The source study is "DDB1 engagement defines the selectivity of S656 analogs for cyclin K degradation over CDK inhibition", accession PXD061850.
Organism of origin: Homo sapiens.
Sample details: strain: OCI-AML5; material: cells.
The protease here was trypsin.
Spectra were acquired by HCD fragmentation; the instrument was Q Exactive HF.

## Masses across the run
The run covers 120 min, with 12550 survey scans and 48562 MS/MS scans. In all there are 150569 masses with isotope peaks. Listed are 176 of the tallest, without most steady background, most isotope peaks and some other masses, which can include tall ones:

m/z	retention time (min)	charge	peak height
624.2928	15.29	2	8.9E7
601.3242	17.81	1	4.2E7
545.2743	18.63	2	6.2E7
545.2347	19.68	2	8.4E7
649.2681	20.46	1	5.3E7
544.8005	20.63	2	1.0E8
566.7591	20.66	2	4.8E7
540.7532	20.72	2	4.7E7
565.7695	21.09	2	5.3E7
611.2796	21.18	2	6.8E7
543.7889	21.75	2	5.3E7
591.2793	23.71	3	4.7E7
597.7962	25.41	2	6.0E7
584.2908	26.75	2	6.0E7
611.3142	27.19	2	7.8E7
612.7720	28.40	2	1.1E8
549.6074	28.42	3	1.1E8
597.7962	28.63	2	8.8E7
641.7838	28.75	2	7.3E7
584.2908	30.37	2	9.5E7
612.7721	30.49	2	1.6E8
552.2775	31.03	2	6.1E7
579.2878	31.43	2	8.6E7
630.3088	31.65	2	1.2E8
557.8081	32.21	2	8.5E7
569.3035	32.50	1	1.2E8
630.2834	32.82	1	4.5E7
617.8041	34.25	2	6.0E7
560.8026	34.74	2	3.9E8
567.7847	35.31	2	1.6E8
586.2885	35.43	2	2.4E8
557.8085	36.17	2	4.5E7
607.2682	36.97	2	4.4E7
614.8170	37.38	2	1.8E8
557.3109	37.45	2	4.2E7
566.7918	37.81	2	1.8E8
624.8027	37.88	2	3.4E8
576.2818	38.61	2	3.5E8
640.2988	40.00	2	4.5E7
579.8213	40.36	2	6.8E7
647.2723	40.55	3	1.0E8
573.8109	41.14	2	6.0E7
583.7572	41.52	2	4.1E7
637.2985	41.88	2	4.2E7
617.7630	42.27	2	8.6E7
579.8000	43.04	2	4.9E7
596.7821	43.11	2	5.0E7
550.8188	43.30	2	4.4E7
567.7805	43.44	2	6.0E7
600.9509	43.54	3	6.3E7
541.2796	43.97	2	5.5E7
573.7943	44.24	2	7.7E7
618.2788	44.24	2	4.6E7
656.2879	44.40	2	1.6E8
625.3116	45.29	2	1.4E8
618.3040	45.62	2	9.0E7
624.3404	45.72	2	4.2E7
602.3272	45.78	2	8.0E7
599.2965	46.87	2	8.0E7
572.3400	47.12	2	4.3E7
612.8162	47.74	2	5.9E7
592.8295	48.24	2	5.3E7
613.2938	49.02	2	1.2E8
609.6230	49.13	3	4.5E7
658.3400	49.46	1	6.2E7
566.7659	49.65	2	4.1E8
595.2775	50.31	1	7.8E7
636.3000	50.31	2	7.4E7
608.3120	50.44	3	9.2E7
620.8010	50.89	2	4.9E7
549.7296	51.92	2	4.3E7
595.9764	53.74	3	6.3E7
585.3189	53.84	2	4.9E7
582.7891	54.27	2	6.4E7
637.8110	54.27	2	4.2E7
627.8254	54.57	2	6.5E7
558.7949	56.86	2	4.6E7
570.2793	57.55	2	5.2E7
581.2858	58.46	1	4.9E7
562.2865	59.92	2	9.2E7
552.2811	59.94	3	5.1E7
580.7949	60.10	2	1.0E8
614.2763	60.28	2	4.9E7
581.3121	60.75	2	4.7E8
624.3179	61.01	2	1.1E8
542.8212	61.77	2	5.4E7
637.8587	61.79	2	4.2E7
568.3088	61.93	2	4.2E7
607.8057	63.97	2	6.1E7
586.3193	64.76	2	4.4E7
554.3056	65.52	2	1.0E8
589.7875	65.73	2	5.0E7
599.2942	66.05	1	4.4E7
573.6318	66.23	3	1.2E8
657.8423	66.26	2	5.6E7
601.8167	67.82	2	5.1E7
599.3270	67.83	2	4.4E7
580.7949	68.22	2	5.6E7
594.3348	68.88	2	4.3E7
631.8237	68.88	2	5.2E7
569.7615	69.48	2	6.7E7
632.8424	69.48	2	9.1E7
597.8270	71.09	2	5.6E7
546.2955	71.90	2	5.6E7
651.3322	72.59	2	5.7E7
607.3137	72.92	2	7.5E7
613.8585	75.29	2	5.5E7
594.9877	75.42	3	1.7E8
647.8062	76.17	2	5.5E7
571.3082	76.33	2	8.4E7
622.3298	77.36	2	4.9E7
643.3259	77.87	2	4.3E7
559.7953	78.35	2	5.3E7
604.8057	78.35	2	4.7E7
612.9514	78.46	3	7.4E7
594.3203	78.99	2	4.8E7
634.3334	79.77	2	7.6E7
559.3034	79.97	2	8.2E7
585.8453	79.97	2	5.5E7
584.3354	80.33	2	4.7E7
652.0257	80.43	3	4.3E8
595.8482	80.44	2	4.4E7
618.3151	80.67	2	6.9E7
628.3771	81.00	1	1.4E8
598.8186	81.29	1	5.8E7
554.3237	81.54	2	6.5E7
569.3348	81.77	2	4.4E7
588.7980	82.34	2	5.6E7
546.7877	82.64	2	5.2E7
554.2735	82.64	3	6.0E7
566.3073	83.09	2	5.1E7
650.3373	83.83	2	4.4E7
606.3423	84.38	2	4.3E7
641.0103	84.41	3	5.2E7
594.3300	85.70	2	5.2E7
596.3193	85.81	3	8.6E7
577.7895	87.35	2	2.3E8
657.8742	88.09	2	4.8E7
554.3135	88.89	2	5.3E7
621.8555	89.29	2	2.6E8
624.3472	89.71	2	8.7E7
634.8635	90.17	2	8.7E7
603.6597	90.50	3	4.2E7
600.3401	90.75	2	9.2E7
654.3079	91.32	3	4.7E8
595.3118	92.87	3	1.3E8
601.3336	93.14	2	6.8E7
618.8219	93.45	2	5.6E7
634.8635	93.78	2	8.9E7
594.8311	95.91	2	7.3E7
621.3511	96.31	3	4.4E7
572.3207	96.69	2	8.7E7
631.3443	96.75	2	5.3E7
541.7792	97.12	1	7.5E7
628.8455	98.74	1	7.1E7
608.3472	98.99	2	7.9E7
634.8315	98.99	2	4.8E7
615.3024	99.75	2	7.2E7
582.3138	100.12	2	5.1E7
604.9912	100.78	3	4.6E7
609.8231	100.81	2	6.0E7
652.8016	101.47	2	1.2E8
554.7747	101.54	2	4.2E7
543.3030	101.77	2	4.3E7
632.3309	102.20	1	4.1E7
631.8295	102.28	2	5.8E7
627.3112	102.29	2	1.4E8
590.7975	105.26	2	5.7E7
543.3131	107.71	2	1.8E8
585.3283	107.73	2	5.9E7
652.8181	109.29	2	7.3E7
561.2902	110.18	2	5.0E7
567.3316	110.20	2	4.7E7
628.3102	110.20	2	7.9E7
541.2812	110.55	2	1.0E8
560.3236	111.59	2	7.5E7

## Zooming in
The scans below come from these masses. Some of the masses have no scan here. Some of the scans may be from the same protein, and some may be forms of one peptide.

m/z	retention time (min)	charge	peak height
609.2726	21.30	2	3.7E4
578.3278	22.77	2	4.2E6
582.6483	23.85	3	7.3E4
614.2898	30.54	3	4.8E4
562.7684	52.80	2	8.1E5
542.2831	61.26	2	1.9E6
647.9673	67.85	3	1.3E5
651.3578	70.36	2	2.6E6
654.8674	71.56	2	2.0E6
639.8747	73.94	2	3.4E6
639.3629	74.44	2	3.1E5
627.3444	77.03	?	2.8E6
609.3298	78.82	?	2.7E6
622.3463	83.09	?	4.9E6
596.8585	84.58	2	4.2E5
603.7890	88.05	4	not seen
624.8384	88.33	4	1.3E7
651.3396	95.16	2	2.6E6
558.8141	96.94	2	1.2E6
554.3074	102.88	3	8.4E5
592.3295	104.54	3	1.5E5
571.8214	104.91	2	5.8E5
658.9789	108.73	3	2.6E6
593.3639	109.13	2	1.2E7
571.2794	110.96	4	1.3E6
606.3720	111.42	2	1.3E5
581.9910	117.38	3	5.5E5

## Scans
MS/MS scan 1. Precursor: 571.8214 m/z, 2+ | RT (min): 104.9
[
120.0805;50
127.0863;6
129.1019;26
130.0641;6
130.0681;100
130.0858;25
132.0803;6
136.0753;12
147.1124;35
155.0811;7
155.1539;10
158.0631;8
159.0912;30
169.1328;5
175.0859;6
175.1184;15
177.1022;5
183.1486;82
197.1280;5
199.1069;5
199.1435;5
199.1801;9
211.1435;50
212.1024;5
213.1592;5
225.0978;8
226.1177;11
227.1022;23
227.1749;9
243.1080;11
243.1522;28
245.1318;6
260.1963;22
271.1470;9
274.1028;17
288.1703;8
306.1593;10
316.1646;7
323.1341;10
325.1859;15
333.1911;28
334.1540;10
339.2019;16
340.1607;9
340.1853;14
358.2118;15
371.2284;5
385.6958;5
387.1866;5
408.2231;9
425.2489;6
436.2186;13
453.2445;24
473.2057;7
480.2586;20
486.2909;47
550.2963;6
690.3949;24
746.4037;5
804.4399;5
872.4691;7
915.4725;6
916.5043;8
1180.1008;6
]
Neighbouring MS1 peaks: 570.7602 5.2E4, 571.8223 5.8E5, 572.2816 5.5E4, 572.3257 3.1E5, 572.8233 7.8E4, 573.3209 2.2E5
Peak identities: 147.1124 [y1 +K], 333.1911 [y2 +W], 480.2586 [y3 +F], 690.3949 [y5 +PL], 804.4399 [y6 +N], 211.1435 [b2 +(+26.02)-LA], 339.2019 [b3 +Q], 453.2445 [b4 +N], 550.2963 [b5 +P], 129.1019 [y1-18], 130.0858 [y1-17], 316.1646 [y2-17], 915.4725 [y7-17], 436.2186 [b4-17], 183.1486 [a2], 425.2489 [a4], 212.1024 [int. NP], 243.1080 [int. QN], 306.1593 [int. FW-28], 325.1859 [int. NPL], 334.1540 [int. FW], 340.1607 [int. QNP], 358.2118 [int. PLF], 120.0805 [immonium F], 159.0912 [immonium W]
Peptide: (+26.02)-LAQNPLFWK
Estimated confidence: 0.85
From: Protein Hikeshi (HIKESHI, Q53FT3)

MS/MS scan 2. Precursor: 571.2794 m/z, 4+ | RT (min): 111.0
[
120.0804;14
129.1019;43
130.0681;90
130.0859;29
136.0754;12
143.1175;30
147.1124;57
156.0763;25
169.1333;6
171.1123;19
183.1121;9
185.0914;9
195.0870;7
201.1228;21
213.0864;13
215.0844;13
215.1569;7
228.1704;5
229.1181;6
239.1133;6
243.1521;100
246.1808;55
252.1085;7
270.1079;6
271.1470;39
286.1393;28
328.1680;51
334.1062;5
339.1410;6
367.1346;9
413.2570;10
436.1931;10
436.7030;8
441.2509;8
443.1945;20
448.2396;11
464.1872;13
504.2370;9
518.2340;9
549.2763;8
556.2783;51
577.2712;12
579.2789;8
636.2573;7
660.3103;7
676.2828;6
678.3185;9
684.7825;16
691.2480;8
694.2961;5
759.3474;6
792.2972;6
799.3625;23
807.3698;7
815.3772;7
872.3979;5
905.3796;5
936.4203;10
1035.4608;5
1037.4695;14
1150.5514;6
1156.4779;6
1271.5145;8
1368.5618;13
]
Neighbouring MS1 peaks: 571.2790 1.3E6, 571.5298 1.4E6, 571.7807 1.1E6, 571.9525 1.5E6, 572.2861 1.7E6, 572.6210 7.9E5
Peak identities: 147.1124 [y1 +K], 246.1808 [y2 +V], 448.2396 [y4 +SD], 579.2789 [y5 +M], 799.3625 [y7 +GY], 936.4203 [y8 +H], 1037.4695 [y9 +T], 1150.5514 [y10 +L], 807.3698 [y15^2], 271.1470 [b2 +(+26.02)-IM], 328.1680 [b3 +G], 441.2509 [b4 +L], 556.2783 [b5 +D], 129.1019 [y1-18], 130.0859 [y1-17], 228.1704 [y2-18], 243.1521 [a2], 413.2570 [a4], 143.1175 [int. GL-28], 171.1123 [int. GL], 185.0914 [int. PD-28], 195.0870 [int. GH], 201.1228 [int. LD-28], 213.0864 [int. PD], 229.1181 [int. LD], 239.1133 [int. TH], 252.1085 [int. GGH], 270.1079 [int. PDG], 286.1393 [int. GLD], 334.1062 [int. MSD], 367.1346 [int. DGGH], 464.1872 [int. PDGGH], 577.2712 [int. PDGGHL], 136.0754 [immonium Y]
Peptide: (+26.02)-IMGLDLPDGGHLTHGYMSDVK
Estimated confidence: 0.90
From: Serine hydroxymethyltransferase, mitochondrial (SHMT2, P34897)

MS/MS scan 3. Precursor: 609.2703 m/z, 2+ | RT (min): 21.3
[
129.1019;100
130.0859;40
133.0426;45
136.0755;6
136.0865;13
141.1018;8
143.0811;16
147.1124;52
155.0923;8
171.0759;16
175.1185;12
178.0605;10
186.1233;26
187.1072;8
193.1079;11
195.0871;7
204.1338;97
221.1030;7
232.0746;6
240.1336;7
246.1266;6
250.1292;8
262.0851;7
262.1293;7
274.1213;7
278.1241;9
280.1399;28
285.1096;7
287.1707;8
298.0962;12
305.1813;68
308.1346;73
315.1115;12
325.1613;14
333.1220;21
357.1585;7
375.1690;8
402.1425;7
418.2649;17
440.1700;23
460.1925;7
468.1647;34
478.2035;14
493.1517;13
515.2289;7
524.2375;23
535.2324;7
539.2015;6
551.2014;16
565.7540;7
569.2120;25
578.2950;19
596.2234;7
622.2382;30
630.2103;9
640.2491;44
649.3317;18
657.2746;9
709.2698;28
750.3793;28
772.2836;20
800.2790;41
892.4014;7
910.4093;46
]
Peak identities: 147.1124 [y1 +K], 204.1338 [y2 +G], 305.1813 [y3 +T], 418.2649 [y4 +L], 578.2950 [y5 +C(+57.02)], 649.3317 [y6 +A], 750.3793 [y7 +T], 910.4093 [y8 +C(+57.02)], 524.2375 [y9^2 +H], 171.0759 [b2 +(+26.02)-SG], 308.1346 [b3 +H], 468.1647 [b4 +C(+57.02)], 569.2120 [b5 +T], 285.1096 [b5^2], 640.2491 [b6 +A], 800.2790 [b7 +C(+57.02)], 129.1019 [y1-18], 130.0859 [y1-17], 186.1233 [y2-18], 187.1072 [y2-17], 287.1707 [y3-18], 892.4014 [y8-18], 515.2289 [y9-18^2], 551.2014 [b5-18], 622.2382 [b6-18], 143.0811 [a2], 280.1399 [a3], 440.1700 [a4], 772.2836 [a7], 195.0871 [int. GH], 232.0746 [int. AC(+57.02)], 246.1266 [int. C(+57.02)L-28], 262.0851 [int. C(+57.02)T], 274.1213 [int. C(+57.02)L], 298.0962 [int. HC(+57.02)], 315.1115 [int. C(+57.02)TA-18], 333.1220 [int. C(+57.02)TA], 357.1585 [int. C(+57.02)LT-18], 375.1690 [int. C(+57.02)LT], 493.1517 [int. C(+57.02)TAC(+57.02)], 133.0426 [immonium C(cam)]
Peptide: (+26.02)-SGHC(+57.02)TAC(+57.02)LTGK
Estimated confidence: 0.90
From: Amidophosphoribosyltransferase (PPAT, Q06203)

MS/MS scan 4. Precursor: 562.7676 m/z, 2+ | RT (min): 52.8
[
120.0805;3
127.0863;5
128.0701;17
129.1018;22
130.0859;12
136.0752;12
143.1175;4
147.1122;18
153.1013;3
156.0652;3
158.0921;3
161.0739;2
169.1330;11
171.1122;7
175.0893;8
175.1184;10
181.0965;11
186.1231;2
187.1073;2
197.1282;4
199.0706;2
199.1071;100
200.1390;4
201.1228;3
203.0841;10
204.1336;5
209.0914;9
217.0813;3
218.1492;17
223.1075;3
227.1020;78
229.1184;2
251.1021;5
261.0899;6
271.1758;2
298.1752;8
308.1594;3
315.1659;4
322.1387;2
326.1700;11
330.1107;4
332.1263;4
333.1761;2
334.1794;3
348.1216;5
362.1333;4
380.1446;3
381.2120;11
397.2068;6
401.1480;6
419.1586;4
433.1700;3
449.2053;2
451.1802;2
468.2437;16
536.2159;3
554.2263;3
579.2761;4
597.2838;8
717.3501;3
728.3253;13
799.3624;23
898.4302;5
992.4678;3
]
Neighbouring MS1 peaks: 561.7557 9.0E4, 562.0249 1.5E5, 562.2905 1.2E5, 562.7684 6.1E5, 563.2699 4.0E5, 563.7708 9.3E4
Peak identities: 147.1122 [y1 +K], 218.1492 [y2 +A], 381.2120 [y3 +Y], 468.2437 [y4 +S], 597.2838 [y5 +E], 728.3253 [y6 +M], 799.3624 [y7 +A], 898.4302 [y8 +V], 156.0652 [b1 +(+26.02)-E], 227.1020 [b2 +A], 326.1700 [b3 +V], 397.2068 [b4 +A], 129.1018 [y1-18], 130.0859 [y1-17], 200.1390 [y2-18], 201.1228 [y2-17], 579.2761 [y5-18], 209.0914 [b2-18], 308.1594 [b3-18], 128.0701 [a1], 199.1071 [a2], 298.1752 [a3], 143.1175 [int. AV-28], 171.1122 [int. AV], 175.0893 [int. AM-28], 199.0706 [int. ES-18], 203.0841 [int. AM], 217.0813 [int. ES], 223.1075 [int. SY-28], 251.1021 [int. SY], 261.0899 [int. ME], 322.1387 [int. SYA], 330.1107 [int. MES-18], 332.1263 [int. AME], 348.1216 [int. MES], 362.1333 [int. ESY-18], 380.1446 [int. ESY], 419.1586 [int. AMES], 451.1802 [int. ESYA], 136.0752 [immonium Y]
Peptide: (+26.02)-EAVAMESYAK
Estimated confidence: 0.90
From: T-complex protein 1 subunit beta (CCT2, P78371)

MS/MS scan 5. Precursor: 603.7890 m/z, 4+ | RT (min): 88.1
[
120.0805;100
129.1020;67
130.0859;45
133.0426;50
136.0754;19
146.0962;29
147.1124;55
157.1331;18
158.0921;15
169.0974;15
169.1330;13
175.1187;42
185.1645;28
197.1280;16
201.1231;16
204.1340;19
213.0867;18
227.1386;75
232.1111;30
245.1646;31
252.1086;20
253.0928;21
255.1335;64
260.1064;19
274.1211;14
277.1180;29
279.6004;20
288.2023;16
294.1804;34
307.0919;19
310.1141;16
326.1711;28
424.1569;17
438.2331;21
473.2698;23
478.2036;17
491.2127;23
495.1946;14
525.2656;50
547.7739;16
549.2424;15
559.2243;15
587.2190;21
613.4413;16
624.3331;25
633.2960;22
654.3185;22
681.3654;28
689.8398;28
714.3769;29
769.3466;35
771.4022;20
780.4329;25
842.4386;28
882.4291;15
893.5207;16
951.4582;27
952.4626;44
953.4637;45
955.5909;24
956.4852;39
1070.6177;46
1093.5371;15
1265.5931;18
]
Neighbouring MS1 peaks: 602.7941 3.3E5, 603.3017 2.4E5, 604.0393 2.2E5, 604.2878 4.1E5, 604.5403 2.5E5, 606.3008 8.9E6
Peak identities: 147.1124 [y1 +K], 294.1804 [y2 +F], 438.2331 [y4 +GS], 525.2656 [y5 +S], 624.3331 [y6 +V], 771.4022 [y7 +F], 842.4386 [y8 +A], 956.4852 [y9 +N], 1093.5371 [y10 +H], 129.1020 [y1-18], 130.0859 [y1-17], 478.2036 [int. PENH], 549.2424 [int. PENHA], 120.0805 [immonium F], 133.0426 [immonium C(cam)]
Peptide: NPENHALC(+57.02)VLNGHNAFVSGSFK
Estimated confidence: 0.90
From: General transcription factor 3C polypeptide 3 (GTF3C3, Q9Y5Q9)

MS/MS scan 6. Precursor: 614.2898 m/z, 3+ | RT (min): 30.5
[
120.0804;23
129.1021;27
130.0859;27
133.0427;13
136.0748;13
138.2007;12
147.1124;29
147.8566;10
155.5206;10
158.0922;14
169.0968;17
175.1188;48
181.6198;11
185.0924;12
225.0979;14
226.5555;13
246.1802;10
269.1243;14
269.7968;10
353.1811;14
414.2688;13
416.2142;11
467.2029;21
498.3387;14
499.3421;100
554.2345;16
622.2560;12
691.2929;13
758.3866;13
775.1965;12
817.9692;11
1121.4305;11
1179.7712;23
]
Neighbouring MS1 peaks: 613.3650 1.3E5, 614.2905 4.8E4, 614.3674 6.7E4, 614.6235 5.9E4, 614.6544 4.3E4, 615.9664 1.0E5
Peak identities: 147.1124 [y1 +K], 246.1802 [y2 +V], 414.2688 [y4 +PA], 758.3866 [y7 +C(+57.02)PS], 467.2029 [b4], 554.2345 [b5 +S], 691.2929 [b6 +H], 622.2560 [b11^2], 129.1021 [y1-18], 130.0859 [y1-17], 225.0979 [b4-18^2], 353.1811 [int. PSPA], 120.0804 [immonium F], 133.0427 [immonium C(cam)]
Peptide: (-17.03)-QAFHSHPGTHC(+57.02)PSPAVK
Estimated confidence: 0.99
From: GTPase Era, mitochondrial (ERAL1, O75616)

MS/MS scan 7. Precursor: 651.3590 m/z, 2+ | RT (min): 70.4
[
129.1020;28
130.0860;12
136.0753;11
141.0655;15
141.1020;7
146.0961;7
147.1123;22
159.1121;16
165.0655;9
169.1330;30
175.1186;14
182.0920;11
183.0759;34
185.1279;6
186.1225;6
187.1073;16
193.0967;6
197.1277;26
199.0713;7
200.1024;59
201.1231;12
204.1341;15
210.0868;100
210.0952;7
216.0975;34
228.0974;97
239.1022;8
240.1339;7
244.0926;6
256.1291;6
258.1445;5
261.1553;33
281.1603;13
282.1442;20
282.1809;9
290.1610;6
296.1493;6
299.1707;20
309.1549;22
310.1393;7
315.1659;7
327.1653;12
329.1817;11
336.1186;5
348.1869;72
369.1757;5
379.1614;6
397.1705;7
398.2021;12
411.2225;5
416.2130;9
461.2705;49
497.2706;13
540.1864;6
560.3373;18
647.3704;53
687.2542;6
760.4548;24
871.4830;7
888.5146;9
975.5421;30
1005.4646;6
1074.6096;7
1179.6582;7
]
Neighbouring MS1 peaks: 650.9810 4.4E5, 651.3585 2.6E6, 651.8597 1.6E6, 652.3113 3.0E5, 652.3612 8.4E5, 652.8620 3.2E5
Peak identities: 147.1123 [y1 +K], 204.1341 [y2 +G], 261.1553 [y3 +G], 348.1869 [y4 +S], 461.2705 [y5 +L], 560.3373 [y6 +V], 647.3704 [y7 +S], 760.4548 [y8 +I], 888.5146 [y9 +Q], 975.5421 [y10 +S], 1074.6096 [y11 +V], 141.0655 [b1 +(+26.02)-N], 228.0974 [b2 +S], 327.1653 [b3 +V], 129.1020 [y1-18], 130.0860 [y1-17], 186.1225 [y2-18], 187.1073 [y2-17], 871.4830 [y9-17], 210.0868 [b2-18], 309.1549 [b3-18], 310.1393 [b3-17], 397.1705 [b4-17], 200.1024 [a2], 299.1707 [a3], 201.1231 [int. IS], 216.0975 [int. SQ], 240.1339 [int. LSG-18], 258.1445 [int. LSG], 315.1659 [int. VSQ], 329.1817 [int. SQI], 416.2130 [int. SQIS]
Peptide: (+26.02)-NSVSQISVLSGGK
Estimated confidence: 0.85
From: Actin-related protein 2/3 complex subunit 1B (ARPC1B, O15143)

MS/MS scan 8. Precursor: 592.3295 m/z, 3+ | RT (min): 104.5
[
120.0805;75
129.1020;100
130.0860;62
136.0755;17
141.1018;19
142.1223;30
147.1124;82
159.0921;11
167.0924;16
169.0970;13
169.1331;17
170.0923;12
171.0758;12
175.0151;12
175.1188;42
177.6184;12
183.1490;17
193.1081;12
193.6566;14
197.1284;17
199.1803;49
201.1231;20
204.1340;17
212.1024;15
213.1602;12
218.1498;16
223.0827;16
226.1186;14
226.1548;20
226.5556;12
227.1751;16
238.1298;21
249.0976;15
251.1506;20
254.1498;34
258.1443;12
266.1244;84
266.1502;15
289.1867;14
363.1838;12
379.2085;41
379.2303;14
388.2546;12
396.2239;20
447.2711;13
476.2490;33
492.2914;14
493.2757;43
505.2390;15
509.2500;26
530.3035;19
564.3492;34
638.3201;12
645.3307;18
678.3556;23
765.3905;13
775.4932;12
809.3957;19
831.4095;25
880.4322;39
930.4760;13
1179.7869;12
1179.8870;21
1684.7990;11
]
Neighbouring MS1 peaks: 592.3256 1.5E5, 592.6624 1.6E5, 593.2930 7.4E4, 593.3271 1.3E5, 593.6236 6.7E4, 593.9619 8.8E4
Peak identities: 147.1124 [y1 +K], 218.1498 [y2 +A], 289.1867 [y3 +A], 388.2546 [y4 +V], 266.1244 [b2 +(+57.02)-AH], 379.2085 [b3 +L], 492.2914 [b4 +L], 678.3556 [b6 +AD], 809.3957 [b7 +M], 880.4322 [b8 +A], 509.2500 [b9^2 +H], 129.1020 [y1-18], 130.0860 [y1-17], 201.1231 [y2-17], 238.1298 [a2], 258.1443 [int. ISG]
Peptide: (+57.02)-AHLLADMAHISGLVAAK
Estimated confidence: 0.30
Other contenders: AH(+57.02)LLADMAHISGLVAAK (0.10)
From: Serine hydroxymethyltransferase, mitochondrial (SHMT2, P34897), if the peptide is right

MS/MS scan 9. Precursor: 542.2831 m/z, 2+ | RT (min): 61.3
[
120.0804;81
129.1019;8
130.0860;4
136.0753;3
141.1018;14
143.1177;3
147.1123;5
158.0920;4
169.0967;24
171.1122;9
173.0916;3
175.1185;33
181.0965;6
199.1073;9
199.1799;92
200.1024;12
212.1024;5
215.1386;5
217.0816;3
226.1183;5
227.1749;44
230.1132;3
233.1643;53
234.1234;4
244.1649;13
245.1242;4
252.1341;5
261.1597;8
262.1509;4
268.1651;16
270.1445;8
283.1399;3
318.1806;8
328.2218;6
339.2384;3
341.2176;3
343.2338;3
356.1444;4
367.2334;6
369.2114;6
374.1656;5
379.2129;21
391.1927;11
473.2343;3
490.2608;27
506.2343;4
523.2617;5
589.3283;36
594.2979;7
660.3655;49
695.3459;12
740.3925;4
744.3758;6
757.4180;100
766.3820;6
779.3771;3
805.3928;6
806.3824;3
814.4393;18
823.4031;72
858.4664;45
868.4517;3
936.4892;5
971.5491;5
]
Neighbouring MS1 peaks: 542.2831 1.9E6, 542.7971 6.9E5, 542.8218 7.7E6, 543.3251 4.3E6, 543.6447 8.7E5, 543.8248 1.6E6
Peak identities: 175.1185 [y1 +R], 262.1509 [y2 +S], 523.2617 [y4 +NF], 594.2979 [y5 +A], 695.3459 [y6 +T], 766.3820 [y7 +A], 823.4031 [y8 +G], 936.4892 [y9 +I], 261.1597 [b2 +FI], 318.1806 [b3 +G], 490.2608 [b5 +AT], 158.0920 [y1-17], 245.1242 [y2-17], 506.2343 [y4-17], 806.3824 [y8-17], 805.3928 [b8-17], 233.1643 [a2], 212.1024 [int. GAT-18], 230.1132 [int. GAT], 120.0804 [immonium F]
Peptide: FIGATANFSR
Estimated confidence: 0.99
From: Ribonuclease H2 subunit C (RNASEH2C, Q8TDP1)
Probable co-eluting peptide: LITPAVVSER (2+, m/z 542.82): 227.1749 [b2], 328.2218 [b3], 391.1927 [y3], 589.3283 [y5], 660.3655 [y6], 757.4180 [y7], 858.4664 [y8], 971.5491 [y9]

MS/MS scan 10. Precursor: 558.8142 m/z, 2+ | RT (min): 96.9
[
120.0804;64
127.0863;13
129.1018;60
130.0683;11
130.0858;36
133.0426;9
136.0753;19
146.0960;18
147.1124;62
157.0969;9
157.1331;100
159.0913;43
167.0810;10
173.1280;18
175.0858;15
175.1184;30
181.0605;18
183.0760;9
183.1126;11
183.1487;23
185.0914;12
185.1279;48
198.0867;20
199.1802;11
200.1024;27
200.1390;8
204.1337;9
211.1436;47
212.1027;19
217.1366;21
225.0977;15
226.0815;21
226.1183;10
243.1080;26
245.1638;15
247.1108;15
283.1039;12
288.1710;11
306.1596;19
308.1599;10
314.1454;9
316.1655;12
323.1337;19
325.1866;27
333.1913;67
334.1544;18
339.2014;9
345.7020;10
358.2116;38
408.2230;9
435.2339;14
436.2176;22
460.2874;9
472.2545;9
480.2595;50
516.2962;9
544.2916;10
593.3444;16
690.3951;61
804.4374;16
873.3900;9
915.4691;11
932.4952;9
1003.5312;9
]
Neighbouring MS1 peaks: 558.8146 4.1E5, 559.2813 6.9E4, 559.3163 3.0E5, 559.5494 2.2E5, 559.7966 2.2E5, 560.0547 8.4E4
Against scan 1, this peptide measures about 26.01 Da lighter. The peaks in common include that scan's y1, y2, y3, y5 and y6. Shifted by that mass: that scan's b2 to 185.1279.
Peak identities: 147.1124 [y1 +K], 333.1913 [y2 +W], 480.2595 [y3 +F], 593.3444 [y4 +L], 690.3951 [y5 +P], 345.7020 [y5^2], 804.4374 [y6 +N], 932.4952 [y7 +Q], 1003.5312 [y8 +A], 185.1279 [b2 +LA], 129.1018 [y1-18], 130.0858 [y1-17], 316.1655 [y2-17], 915.4691 [y7-17], 157.1331 [a2], 183.1487 [int. PL-28], 200.1024 [int. AQ], 211.1436 [int. PL], 212.1027 [int. NP], 243.1080 [int. QN], 306.1596 [int. FW-28], 314.1454 [int. AQN], 325.1866 [int. NPL], 334.1544 [int. FW], 358.2116 [int. PLF], 472.2545 [int. NPLF], 544.2916 [int. PLFW], 120.0804 [immonium F], 159.0913 [immonium W]
Peptide: LAQNPLFWK
Estimated confidence: 0.99
From: Protein Hikeshi (HIKESHI, Q53FT3)

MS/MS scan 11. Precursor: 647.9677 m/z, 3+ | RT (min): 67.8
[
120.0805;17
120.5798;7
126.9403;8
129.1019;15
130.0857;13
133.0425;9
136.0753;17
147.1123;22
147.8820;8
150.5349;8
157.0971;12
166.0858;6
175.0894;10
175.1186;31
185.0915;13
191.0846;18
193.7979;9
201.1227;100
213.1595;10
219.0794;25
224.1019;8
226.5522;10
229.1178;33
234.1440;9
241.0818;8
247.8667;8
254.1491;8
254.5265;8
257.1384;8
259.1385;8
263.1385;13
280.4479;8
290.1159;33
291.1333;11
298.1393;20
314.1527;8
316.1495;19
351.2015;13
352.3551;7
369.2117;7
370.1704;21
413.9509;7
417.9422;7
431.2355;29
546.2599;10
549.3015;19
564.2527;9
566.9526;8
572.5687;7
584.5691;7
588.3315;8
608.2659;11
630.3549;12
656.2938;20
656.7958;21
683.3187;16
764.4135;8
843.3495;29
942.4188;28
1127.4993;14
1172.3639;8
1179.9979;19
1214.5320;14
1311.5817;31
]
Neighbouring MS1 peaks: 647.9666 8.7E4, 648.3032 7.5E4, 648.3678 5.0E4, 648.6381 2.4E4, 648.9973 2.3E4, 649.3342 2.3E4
Peak identities: 175.1186 [y1 +R], 431.2355 [y3 +QQ], 546.2599 [y4 +D], 683.3187 [y5 +H], 843.3495 [y6 +C(+57.02)], 942.4188 [y7 +V], 1127.4993 [y9 +GQ], 564.2527 [y9^2], 1214.5320 [y10 +S], 1311.5817 [y11 +P], 656.2938 [y11^2], 229.1178 [b2 +DL], 316.1495 [b3 +S], 298.1393 [b3-18], 201.1227 [a2], 157.0971 [int. PS-28], 185.0915 [int. PS], 191.0846 [int. SM-28], 219.0794 [int. SM], 290.1159 [int. SMA], 369.2117 [int. ALPS], 370.1704 [int. PSGQ], 133.0425 [immonium C(cam)], 656.7958 [y11^2 isotope]
Peptide: DLSMALPSGQVC(+57.02)HDQQR
Estimated confidence: 0.99
From: NCK-interacting protein with SH3 domain (NCKIPSD, Q9NZQ3)

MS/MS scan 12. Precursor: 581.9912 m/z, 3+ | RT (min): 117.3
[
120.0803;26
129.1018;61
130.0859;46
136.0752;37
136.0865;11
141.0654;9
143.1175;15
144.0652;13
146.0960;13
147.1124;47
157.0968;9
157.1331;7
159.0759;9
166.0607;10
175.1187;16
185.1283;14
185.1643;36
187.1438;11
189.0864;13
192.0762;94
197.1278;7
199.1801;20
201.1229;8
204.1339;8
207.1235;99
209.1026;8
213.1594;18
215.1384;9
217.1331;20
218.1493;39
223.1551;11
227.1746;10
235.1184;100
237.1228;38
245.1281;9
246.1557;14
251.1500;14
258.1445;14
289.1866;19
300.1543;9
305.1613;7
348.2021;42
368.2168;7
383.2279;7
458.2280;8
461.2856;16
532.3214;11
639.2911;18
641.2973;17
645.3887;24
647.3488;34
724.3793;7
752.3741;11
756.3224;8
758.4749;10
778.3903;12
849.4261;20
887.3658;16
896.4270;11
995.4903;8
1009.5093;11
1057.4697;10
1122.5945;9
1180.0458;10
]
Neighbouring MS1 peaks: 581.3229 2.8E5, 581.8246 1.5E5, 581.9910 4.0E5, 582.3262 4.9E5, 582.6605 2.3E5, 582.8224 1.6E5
Peak identities: 147.1124 [y1 +K], 218.1493 [y2 +A], 289.1866 [y3 +A], 645.3887 [y7], 758.4749 [y8 +I], 235.1184 [b2 +(+26.02)-AH], 348.2021 [b3 +L], 461.2856 [b4 +L], 532.3214 [b5 +A], 647.3488 [b6 +D], 778.3903 [b7 +M], 849.4261 [b8 +A], 129.1018 [y1-18], 130.0859 [y1-17], 201.1229 [y2-17], 207.1235 [a2], 157.1331 [int. LA-28], 185.1283 [int. LA], 185.1643 [int. LV-28], 199.1801 [int. LL-28], 209.1026 [int. AH], 213.1594 [int. LV], 223.1551 [int. HL-28], 227.1746 [int. LL], 251.1500 [int. HL], 258.1445 [int. ISG], 300.1543 [int. LAD]
Peptide: (+26.02)-AHLLADMAHISGLVAAK
Estimated confidence: 0.85
From: Serine hydroxymethyltransferase, mitochondrial (SHMT2, P34897)

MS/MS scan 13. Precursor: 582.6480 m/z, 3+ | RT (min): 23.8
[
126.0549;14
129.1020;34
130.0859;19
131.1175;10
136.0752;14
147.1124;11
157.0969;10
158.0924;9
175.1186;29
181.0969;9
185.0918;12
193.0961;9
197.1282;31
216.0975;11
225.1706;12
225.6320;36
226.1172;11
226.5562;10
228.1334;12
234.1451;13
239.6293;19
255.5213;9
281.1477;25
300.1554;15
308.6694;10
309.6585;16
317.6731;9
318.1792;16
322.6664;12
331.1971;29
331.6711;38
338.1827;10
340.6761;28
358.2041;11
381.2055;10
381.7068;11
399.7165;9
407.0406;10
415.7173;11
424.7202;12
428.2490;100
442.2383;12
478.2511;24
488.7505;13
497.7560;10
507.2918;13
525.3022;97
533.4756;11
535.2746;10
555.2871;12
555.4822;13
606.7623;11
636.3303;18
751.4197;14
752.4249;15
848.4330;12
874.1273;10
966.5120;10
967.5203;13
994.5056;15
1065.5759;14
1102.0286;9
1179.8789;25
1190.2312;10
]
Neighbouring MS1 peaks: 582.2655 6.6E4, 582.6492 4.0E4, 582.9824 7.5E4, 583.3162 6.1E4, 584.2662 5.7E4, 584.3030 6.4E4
Peak identities: 147.1124 [y1 +K], 234.1451 [y2 +S], 331.1971 [y3 +P], 428.2490 [y4 +P], 525.3022 [y5 +P], 752.4249 [y7 +VQ], 967.5203 [y9 +SQ], 478.2511 [b4], 239.6293 [b4^2], 340.6761 [b6^2 +TT], 994.5056 [b9 +VSQ], 497.7560 [b9^2], 129.1020 [y1-18], 130.0859 [y1-17], 157.0969 [y3-18^2], 507.2918 [y5-18], 636.3303 [y6-17], 318.1792 [y6-18^2], 281.1477 [b5-18^2], 331.6711 [b6-18^2], 381.2055 [b7-18^2], 848.4330 [b8-18], 424.7202 [b8-18^2], 488.7505 [b9-18^2], 966.5120 [a9], 185.0918 [int. PS], 216.0975 [int. SQ], 226.1172 [int. QP], 228.1334 [int. QV]
Peptide: (+26.02)-RGTHTTVSQVQPPPSK
Estimated confidence: 0.75
From: NCK-interacting protein with SH3 domain (NCKIPSD, Q9NZQ3), if the peptide is right

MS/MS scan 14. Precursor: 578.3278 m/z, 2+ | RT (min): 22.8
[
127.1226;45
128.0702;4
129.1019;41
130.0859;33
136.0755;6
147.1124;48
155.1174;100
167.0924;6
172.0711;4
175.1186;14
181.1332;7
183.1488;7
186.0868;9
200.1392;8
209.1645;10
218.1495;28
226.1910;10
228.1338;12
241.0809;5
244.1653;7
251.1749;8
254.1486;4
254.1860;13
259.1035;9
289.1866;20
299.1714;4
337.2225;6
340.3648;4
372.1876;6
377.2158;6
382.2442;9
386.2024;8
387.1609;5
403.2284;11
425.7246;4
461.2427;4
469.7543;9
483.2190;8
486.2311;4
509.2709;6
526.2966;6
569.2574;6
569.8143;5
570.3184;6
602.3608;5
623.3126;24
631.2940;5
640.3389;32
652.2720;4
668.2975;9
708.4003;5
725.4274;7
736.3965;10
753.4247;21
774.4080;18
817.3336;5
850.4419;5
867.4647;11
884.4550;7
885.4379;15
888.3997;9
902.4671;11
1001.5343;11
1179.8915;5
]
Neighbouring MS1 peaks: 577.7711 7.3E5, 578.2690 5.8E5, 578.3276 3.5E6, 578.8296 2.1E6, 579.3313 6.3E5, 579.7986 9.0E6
Peak identities: 147.1124 [y1 +K], 218.1495 [y2 +A], 289.1866 [y3 +A], 403.2284 [y4 +N], 774.4080 [y8], 902.4671 [y9 +Q], 1001.5343 [y10 +V], 155.1174 [b1 +(+26.02)-K], 254.1860 [b2 +V], 382.2442 [b3 +Q], 526.2966 [b5 +SG], 640.3389 [b6 +N], 753.4247 [b7 +I], 377.2158 [b7^2], 867.4647 [b8 +N], 469.7543 [b9^2 +A], 129.1019 [y1-18], 130.0859 [y1-17], 200.1392 [y2-18], 386.2024 [y4-17], 884.4550 [y9-18], 885.4379 [y9-17], 509.2709 [b5-17], 623.3126 [b6-17], 736.3965 [b7-17], 850.4419 [b8-17], 425.7246 [b8-17^2], 461.2427 [b9-17^2], 127.1226 [a1], 226.1910 [a2], 725.4274 [a7], 569.8143 [precursor-17^2], 172.0711 [int. GN], 186.0868 [int. NA], 228.1338 [int. VQ], 259.1035 [int. SGN], 299.1714 [int. INA], 372.1876 [int. VQSG], 387.1609 [int. QSGN], 570.3184 [precursor-17^2 isotope]
Peptide: (+26.02)-KVQSGNINAAK
Estimated confidence: 0.90
From: T-complex protein 1 subunit gamma (CCT3, P49368)

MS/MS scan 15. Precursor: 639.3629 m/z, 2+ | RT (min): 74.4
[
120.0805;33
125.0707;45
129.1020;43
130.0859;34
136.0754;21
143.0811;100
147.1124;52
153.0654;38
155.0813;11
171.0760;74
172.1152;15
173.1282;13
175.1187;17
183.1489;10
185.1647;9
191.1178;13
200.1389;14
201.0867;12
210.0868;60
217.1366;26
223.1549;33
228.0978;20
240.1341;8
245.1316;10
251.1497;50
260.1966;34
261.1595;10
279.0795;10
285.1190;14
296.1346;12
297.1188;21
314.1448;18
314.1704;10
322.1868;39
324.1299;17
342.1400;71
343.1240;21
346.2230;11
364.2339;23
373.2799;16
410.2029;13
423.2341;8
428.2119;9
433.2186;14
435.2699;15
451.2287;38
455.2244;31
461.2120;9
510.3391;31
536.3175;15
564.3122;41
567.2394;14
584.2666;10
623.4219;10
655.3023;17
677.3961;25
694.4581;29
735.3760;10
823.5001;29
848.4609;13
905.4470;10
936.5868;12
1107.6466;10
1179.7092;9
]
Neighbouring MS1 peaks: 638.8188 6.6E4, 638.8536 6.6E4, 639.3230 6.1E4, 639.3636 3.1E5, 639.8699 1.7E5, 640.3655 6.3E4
Peak identities: 147.1124 [y1 +K], 260.1966 [y2 +I], 373.2799 [y3 +I], 510.3391 [y4 +H], 623.4219 [y5 +I], 694.4581 [y6 +A], 823.5001 [y7 +E], 936.5868 [y8 +L], 1107.6466 [y10 +GN], 171.0760 [b2 +(+26.02)-GS], 228.0978 [b3 +G], 342.1400 [b4 +N], 455.2244 [b5 +L], 584.2666 [b6 +E], 655.3023 [b7 +A], 905.4470 [b9 +IH], 129.1020 [y1-18], 130.0859 [y1-17], 153.0654 [b2-18], 210.0868 [b3-18], 324.1299 [b4-18], 567.2394 [b6-17], 143.0811 [a2], 314.1448 [a4], 201.0867 [int. EA], 223.1549 [int. IH-28], 251.1497 [int. IH], 314.1704 [int. LEA], 322.1868 [int. AIH], 364.2339 [int. IHI], 428.2119 [int. NLEA], 435.2699 [int. AIHI], 451.2287 [int. EAIH]
Peptide: (+26.02)-GSGNLEAIHIIK
Estimated confidence: 0.90
From: T-complex protein 1 subunit beta (CCT2, P78371)

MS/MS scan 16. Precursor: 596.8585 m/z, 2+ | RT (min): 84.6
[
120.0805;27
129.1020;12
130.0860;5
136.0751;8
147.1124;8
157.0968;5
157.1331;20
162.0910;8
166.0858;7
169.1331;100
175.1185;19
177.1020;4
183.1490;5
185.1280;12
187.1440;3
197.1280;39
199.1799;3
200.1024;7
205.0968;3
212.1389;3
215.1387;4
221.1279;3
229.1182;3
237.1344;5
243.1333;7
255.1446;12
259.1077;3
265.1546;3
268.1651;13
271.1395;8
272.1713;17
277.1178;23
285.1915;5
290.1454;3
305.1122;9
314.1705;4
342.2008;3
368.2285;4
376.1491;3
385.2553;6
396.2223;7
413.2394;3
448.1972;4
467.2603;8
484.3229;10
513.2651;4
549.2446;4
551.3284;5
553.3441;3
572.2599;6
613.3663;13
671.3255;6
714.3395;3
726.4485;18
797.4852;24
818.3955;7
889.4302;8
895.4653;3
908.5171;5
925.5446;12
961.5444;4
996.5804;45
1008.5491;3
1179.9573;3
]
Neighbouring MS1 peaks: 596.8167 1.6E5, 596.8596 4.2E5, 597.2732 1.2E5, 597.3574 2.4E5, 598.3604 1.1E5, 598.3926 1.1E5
Peak identities: 175.1185 [y1 +R], 272.1713 [y2 +P], 385.2553 [y3 +I], 484.3229 [y4 +V], 613.3663 [y5 +E], 726.4485 [y6 +L], 797.4852 [y7 +A], 925.5446 [y8 +Q], 996.5804 [y9 +A], 197.1280 [b2 +(+26.02)-AV], 268.1651 [b3 +A], 396.2223 [b4 +Q], 467.2603 [b5 +A], 255.1446 [y2-17], 368.2285 [y3-17], 908.5171 [y8-17], 169.1331 [a2], 157.1331 [int. AL-28], 185.1280 [int. AL], 200.1024 [int. AQ], 215.1387 [int. LE-28], 229.1182 [int. EV], 243.1333 [int. LE], 271.1395 [int. AQA], 314.1705 [int. ALE], 342.2008 [int. LEV], 413.2394 [int. ALEV]
Peptide: (+26.02)-AVAQALEVIPR
Estimated confidence: 0.85
From: T-complex protein 1 subunit gamma (CCT3, P49368)

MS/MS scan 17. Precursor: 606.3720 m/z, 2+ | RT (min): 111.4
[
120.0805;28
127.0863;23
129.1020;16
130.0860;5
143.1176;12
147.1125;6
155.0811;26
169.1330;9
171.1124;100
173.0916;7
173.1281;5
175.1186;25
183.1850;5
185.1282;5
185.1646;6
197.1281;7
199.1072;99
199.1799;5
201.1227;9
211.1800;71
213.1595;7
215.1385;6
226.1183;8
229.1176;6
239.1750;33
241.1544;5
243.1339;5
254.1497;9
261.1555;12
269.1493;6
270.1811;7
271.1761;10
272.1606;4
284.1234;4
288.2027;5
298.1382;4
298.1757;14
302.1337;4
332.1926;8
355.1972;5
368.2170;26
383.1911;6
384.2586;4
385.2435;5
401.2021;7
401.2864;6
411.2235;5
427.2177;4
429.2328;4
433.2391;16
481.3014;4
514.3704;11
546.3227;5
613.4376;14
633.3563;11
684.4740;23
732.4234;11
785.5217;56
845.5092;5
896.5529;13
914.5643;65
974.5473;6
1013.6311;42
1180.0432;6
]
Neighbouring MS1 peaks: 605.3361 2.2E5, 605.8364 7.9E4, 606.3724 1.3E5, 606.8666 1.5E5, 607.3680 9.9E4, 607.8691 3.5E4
Peak identities: 175.1186 [y1 +R], 288.2027 [y2 +L], 401.2864 [y3 +L], 514.3704 [y4 +L], 613.4376 [y5 +V], 684.4740 [y6 +A], 785.5217 [y7 +T], 914.5643 [y8 +E], 1013.6311 [y9 +V], 199.1072 [b2 +(+26.02)-TA], 298.1757 [b3 +V], 427.2177 [b4 +E], 271.1761 [y2-17], 384.2586 [y3-17], 896.5529 [y8-18], 171.1124 [a2], 270.1811 [a3], 155.0811 [int. TA-18], 173.0916 [int. TA], 185.1646 [int. VL-28], 201.1227 [int. VE-28], 213.1595 [int. VL], 229.1176 [int. VE], 254.1497 [int. TAV-18], 272.1606 [int. TAV], 284.1234 [int. ETA-18], 302.1337 [int. ETA], 385.2435 [int. TAVL], 401.2021 [int. AVET]
Peptide: (+26.02)-TAVETAVLLLR
Estimated confidence: 0.80
From: T-complex protein 1 subunit gamma (CCT3, P49368), if the peptide is right

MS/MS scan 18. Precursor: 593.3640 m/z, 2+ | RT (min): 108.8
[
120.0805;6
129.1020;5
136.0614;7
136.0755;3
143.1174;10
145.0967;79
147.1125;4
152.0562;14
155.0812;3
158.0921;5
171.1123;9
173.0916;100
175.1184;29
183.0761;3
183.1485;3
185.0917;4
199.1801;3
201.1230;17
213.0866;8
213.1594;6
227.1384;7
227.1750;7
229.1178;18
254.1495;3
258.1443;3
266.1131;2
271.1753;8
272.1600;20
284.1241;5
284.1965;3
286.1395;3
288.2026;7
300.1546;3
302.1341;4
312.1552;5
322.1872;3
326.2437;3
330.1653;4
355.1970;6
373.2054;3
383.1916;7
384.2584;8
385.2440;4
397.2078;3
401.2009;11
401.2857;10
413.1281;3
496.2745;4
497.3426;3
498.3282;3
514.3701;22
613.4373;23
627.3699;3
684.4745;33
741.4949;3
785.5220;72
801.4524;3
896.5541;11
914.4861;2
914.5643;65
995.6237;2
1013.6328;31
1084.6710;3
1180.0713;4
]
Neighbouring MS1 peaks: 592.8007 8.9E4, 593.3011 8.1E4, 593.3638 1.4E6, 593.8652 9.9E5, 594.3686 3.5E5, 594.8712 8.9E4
Peak identities: 175.1184 [y1 +R], 288.2026 [y2 +L], 401.2857 [y3 +L], 514.3701 [y4 +L], 613.4373 [y5 +V], 684.4745 [y6 +A], 785.5220 [y7 +T], 914.5643 [y8 +E], 1013.6328 [y9 +V], 1084.6710 [y10 +A], 173.0916 [b2 +TA], 272.1600 [b3 +V], 401.2009 [b4 +E], 158.0921 [y1-17], 271.1753 [y2-17], 384.2584 [y3-17], 497.3426 [y4-17], 896.5541 [y8-18], 995.6237 [y9-18], 155.0812 [b2-18], 254.1495 [b3-18], 383.1916 [b4-18], 145.0967 [a2], 373.2054 [a4], 143.1174 [int. AV-28], 171.1123 [int. AV], 199.1801 [int. LL-28], 201.1230 [int. VE-28], 213.1594 [int. VL], 227.1750 [int. LL], 229.1178 [int. VE], 284.1241 [int. ETA-18], 284.1965 [int. AVL], 300.1546 [int. AVE], 302.1341 [int. ETA], 312.1552 [int. VET-18], 326.2437 [int. VLL], 330.1653 [int. VET], 385.2440 [int. TAVL]
Peptide: TAVETAVLLLR
Estimated confidence: 0.99
From: T-complex protein 1 subunit gamma (CCT3, P49368)

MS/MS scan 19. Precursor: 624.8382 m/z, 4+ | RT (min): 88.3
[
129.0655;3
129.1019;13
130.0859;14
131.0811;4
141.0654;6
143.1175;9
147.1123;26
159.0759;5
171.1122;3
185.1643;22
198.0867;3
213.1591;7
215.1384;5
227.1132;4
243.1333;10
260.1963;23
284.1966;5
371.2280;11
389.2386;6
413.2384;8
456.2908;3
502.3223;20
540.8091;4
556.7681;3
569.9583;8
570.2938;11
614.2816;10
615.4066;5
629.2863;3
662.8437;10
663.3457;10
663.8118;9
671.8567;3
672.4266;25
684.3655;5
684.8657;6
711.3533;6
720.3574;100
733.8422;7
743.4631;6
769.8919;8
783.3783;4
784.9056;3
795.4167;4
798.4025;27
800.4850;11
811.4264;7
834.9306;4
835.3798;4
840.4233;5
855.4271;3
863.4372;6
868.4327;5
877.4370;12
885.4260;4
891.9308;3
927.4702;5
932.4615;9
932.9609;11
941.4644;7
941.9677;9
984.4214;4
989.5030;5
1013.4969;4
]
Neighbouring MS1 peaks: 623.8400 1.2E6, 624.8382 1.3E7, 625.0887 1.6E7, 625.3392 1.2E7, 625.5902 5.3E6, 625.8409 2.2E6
Peak identities: 147.1123 [y1 +K], 260.1963 [y2 +I], 389.2386 [y3 +E], 502.3223 [y4 +L], 615.4066 [y5 +L], 672.4266 [y6 +G], 743.4631 [y7 +A], 800.4850 [y8 +G], 213.1591 [b2 +IV], 456.2908 [b4 +SR], 811.4264 [b7 +PEE], 540.8091 [b9^2 +LR], 662.8437 [b11^2 +ED], 720.3574 [b12^2 +D], 769.8919 [b13^2 +V], 798.4025 [b14^2 +G], 877.4370 [b16^2 +TG], 941.4644 [b18^2 +AG], 129.1019 [y1-18], 130.0859 [y1-17], 371.2280 [y3-18], 711.3533 [b12-18^2], 868.4327 [b16-18^2], 932.4615 [b18-18^2], 932.9609 [b18-17^2], 989.5030 [b19-17^2], 185.1643 [a2], 129.0655 [int. GA], 131.0811 [int. GT-28], 141.0654 [int. GT-18], 143.1175 [int. GL-28], 159.0759 [int. GT], 171.1122 [int. GL], 215.1384 [int. EL-28], 243.1333 [int. EL], 284.1966 [int. GLL], 413.2384 [int. GLLE], 663.3457 [b11^2 isotope], 941.9677 [b18^2 isotope]
Peptide: IVSRPEELREDDVGTGAGLLEIK
Estimated confidence: 0.99
From: T-complex protein 1 subunit gamma (CCT3, P49368)

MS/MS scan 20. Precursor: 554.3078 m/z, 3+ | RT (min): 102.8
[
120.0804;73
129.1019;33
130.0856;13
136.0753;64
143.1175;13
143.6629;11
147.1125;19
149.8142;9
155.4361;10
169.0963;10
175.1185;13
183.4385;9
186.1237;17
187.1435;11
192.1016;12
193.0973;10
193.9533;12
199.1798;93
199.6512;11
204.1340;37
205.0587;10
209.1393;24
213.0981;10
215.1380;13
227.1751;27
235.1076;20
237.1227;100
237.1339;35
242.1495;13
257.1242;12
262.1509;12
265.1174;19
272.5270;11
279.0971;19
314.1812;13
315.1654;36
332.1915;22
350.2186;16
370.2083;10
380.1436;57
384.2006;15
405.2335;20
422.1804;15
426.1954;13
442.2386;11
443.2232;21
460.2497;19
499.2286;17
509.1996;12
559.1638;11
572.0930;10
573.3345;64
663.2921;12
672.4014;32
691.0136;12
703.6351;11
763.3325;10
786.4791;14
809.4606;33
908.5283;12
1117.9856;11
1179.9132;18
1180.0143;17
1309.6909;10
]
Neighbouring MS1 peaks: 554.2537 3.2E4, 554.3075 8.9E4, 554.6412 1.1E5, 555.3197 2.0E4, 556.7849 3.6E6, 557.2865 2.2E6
Peak identities: 147.1125 [y1 +K], 204.1340 [y2 +G], 332.1915 [y3 +Q], 460.2497 [y4 +Q], 573.3345 [y5 +I], 672.4014 [y6 +V], 809.4606 [y7 +H], 405.2335 [y7^2], 908.5283 [y8 +V], 227.1751 [b2 +IL], 129.1019 [y1-18], 130.0856 [y1-17], 186.1237 [y2-18], 314.1812 [y3-18], 315.1654 [y3-17], 442.2386 [y4-18], 443.2232 [y4-17], 199.1798 [a2], 187.1435 [int. LT-28], 209.1393 [int. VH-28], 215.1380 [int. LT], 237.1227 [int. TY-28], 237.1339 [int. VH], 242.1495 [int. IQ], 257.1242 [int. QQ], 265.1174 [int. TY], 279.0971 [int. YD], 350.2186 [int. HVI], 370.2083 [int. IQQ], 380.1436 [int. TYD], 384.2006 [int. FVH], 499.2286 [int. DFVH], 120.0804 [immonium F], 136.0753 [immonium Y]
Peptide: ILTYDFVHVIQQGK
Estimated confidence: 0.99
From: Phosphatidylinositol 4,5-bisphosphate 3-kinase catalytic subunit delta isoform (PIK3CD, O00329)

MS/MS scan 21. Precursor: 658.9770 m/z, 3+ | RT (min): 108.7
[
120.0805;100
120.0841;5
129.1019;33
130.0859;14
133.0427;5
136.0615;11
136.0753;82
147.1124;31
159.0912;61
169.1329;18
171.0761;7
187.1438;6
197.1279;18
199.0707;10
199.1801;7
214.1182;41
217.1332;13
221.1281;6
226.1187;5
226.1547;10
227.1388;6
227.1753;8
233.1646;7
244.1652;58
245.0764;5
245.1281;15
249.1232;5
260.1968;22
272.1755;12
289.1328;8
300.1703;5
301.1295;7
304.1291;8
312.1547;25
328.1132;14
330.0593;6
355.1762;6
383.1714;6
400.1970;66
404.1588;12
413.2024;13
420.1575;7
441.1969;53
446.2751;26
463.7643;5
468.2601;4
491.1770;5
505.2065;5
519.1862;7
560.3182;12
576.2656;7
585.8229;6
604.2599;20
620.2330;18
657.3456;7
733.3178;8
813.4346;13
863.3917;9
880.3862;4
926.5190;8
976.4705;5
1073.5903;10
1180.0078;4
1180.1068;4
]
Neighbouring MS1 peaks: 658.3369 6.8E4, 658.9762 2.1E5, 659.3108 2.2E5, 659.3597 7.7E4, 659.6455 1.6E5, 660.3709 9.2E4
Peak identities: 147.1124 [y1 +K], 244.1652 [y2 +P], 863.3917 [y7], 976.4705 [y8 +I], 197.1279 [b2 +(+26.02)-IG], 312.1547 [b3 +D], 441.1969 [b4 +E], 604.2599 [b5 +Y], 129.1019 [y1-18], 130.0859 [y1-17], 226.1547 [y2-18], 227.1388 [y2-17], 733.3178 [b6-18], 169.1329 [a2], 413.2024 [a4], 576.2656 [a5], 221.1281 [int. FT-28], 245.0764 [int. DE], 249.1232 [int. FT], 289.1328 [int. C(+57.02)K], 404.1588 [int. DC(+57.02)K], 505.2065 [int. TDC(+57.02)K], 519.1862 [int. DC(+57.02)KD], 120.0805 [immonium F], 133.0427 [immonium C(cam)], 136.0753 [immonium Y]
Peptide: (+26.02)-IGDEYFTFITDC(+57.02)KDPK
Estimated confidence: 0.90
From: T-complex protein 1 subunit gamma (CCT3, P49368)

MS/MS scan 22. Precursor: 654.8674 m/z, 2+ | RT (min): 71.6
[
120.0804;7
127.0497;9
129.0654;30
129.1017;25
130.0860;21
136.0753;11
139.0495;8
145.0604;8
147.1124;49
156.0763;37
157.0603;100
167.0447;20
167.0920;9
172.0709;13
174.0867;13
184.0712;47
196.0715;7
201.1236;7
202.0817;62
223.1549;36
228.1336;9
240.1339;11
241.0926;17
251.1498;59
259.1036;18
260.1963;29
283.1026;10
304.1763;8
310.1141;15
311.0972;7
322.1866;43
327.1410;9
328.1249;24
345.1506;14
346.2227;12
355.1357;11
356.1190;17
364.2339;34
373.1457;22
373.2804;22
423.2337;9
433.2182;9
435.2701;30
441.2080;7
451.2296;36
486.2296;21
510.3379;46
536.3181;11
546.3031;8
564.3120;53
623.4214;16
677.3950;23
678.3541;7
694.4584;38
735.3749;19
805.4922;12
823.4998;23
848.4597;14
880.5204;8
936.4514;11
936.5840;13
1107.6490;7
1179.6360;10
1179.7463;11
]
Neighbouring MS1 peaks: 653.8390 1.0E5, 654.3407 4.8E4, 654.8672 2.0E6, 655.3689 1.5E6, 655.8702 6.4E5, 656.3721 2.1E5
Against scan 15, this peptide measures about 31.01 Da heavier. Shared peaks include that scan's y2, y3, y4, y5, y6, y7, y8 and y10. Moved by the same mass: scan 15's b2 to 202.0817, b3 to 259.1036, b4 to 373.1457, b5 to 486.2296, b9 to 936.4514.
Peak identities: 147.1124 [y1 +K], 260.1963 [y2 +I], 373.2804 [y3 +I], 510.3379 [y4 +H], 623.4214 [y5 +I], 694.4584 [y6 +A], 823.4998 [y7 +E], 936.5840 [y8 +L], 1107.6490 [y10 +GN], 202.0817 [b2 +(+57.02)-GS], 259.1036 [b3 +G], 373.1457 [b4 +N], 486.2296 [b5 +L], 936.4514 [b9], 129.1017 [y1-18], 130.0860 [y1-17], 805.4922 [y7-18], 184.0712 [b2-18], 241.0926 [b3-18], 355.1357 [b4-18], 356.1190 [b4-17], 174.0867 [a2], 345.1506 [a4], 322.1866 [int. AIH], 364.2339 [int. IHI], 435.2701 [int. AIHI], 451.2296 [int. EAIH]
Peptide: (+57.02)-GSGNLEAIHIIK
Estimated confidence: 0.65
From: T-complex protein 1 subunit beta (CCT2, P78371), if the peptide is right

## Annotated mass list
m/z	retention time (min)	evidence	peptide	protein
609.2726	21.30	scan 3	(+26.02)-SGHC(+57.02)TAC(+57.02)LTGK	PPAT
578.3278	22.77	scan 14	(+26.02)-KVQSGNINAAK	CCT3
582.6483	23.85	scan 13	(+26.02)-RGTHTTVSQVQPPPSK (uncertain)	NCKIPSD, if the peptide is right
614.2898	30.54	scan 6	(-17.03)-QAFHSHPGTHC(+57.02)PSPAVK	ERAL1
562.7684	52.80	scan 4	(+26.02)-EAVAMESYAK	CCT2
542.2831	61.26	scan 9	FIGATANFSR	RNASEH2C
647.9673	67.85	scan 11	DLSMALPSGQVC(+57.02)HDQQR	NCKIPSD
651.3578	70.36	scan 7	(+26.02)-NSVSQISVLSGGK	ARPC1B
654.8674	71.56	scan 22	(+57.02)-GSGNLEAIHIIK (uncertain)	CCT2, if the peptide is right
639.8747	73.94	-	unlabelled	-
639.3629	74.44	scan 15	(+26.02)-GSGNLEAIHIIK	CCT2
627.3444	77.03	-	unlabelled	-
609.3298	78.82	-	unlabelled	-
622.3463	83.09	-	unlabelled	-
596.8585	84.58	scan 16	(+26.02)-AVAQALEVIPR	CCT3
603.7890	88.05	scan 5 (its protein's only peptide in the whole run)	NPENHALC(+57.02)VLNGHNAFVSGSFK	GTF3C3 (rests on one peptide)
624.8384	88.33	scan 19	IVSRPEELREDDVGTGAGLLEIK	CCT3
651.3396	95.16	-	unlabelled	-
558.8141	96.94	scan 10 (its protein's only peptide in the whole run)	LAQNPLFWK	HIKESHI (rests on one peptide)
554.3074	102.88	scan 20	ILTYDFVHVIQQGK	PIK3CD
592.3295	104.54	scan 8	(+57.02)-AHLLADMAHISGLVAAK (only a guess)	SHMT2, if the peptide is right
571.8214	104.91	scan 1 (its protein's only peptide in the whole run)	(+26.02)-LAQNPLFWK	HIKESHI (rests on one peptide)
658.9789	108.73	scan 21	(+26.02)-IGDEYFTFITDC(+57.02)KDPK	CCT3
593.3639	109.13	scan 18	TAVETAVLLLR	CCT3
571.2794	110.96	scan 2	(+26.02)-IMGLDLPDGGHLTHGYMSDVK	SHMT2
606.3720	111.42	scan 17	(+26.02)-TAVETAVLLLR (uncertain)	CCT3, if the peptide is right
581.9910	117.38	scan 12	(+26.02)-AHLLADMAHISGLVAAK	SHMT2

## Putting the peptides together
- Scans 2 and 12: 2 peptides of Serine hydroxymethyltransferase, mitochondrial (SHMT2, P34897). These scans cover residues 161-181 and 246-262 of its 504 residues. Scan 8 may belong here too.
- Scans 4 and 15: 2 peptides of T-complex protein 1 subunit beta (CCT2, P78371). These scans cover residues 192-203 and 432-441 of its 535 residues. Scan 22 may belong here too.
- Scans 14, 16, 18, 19 and 21: 5 peptides of T-complex protein 1 subunit gamma (CCT3, P49368). These scans cover residues 21-31, 331-353, 355-370, 439-449 and 508-518 of its 545 residues. Scan 17 may belong here too.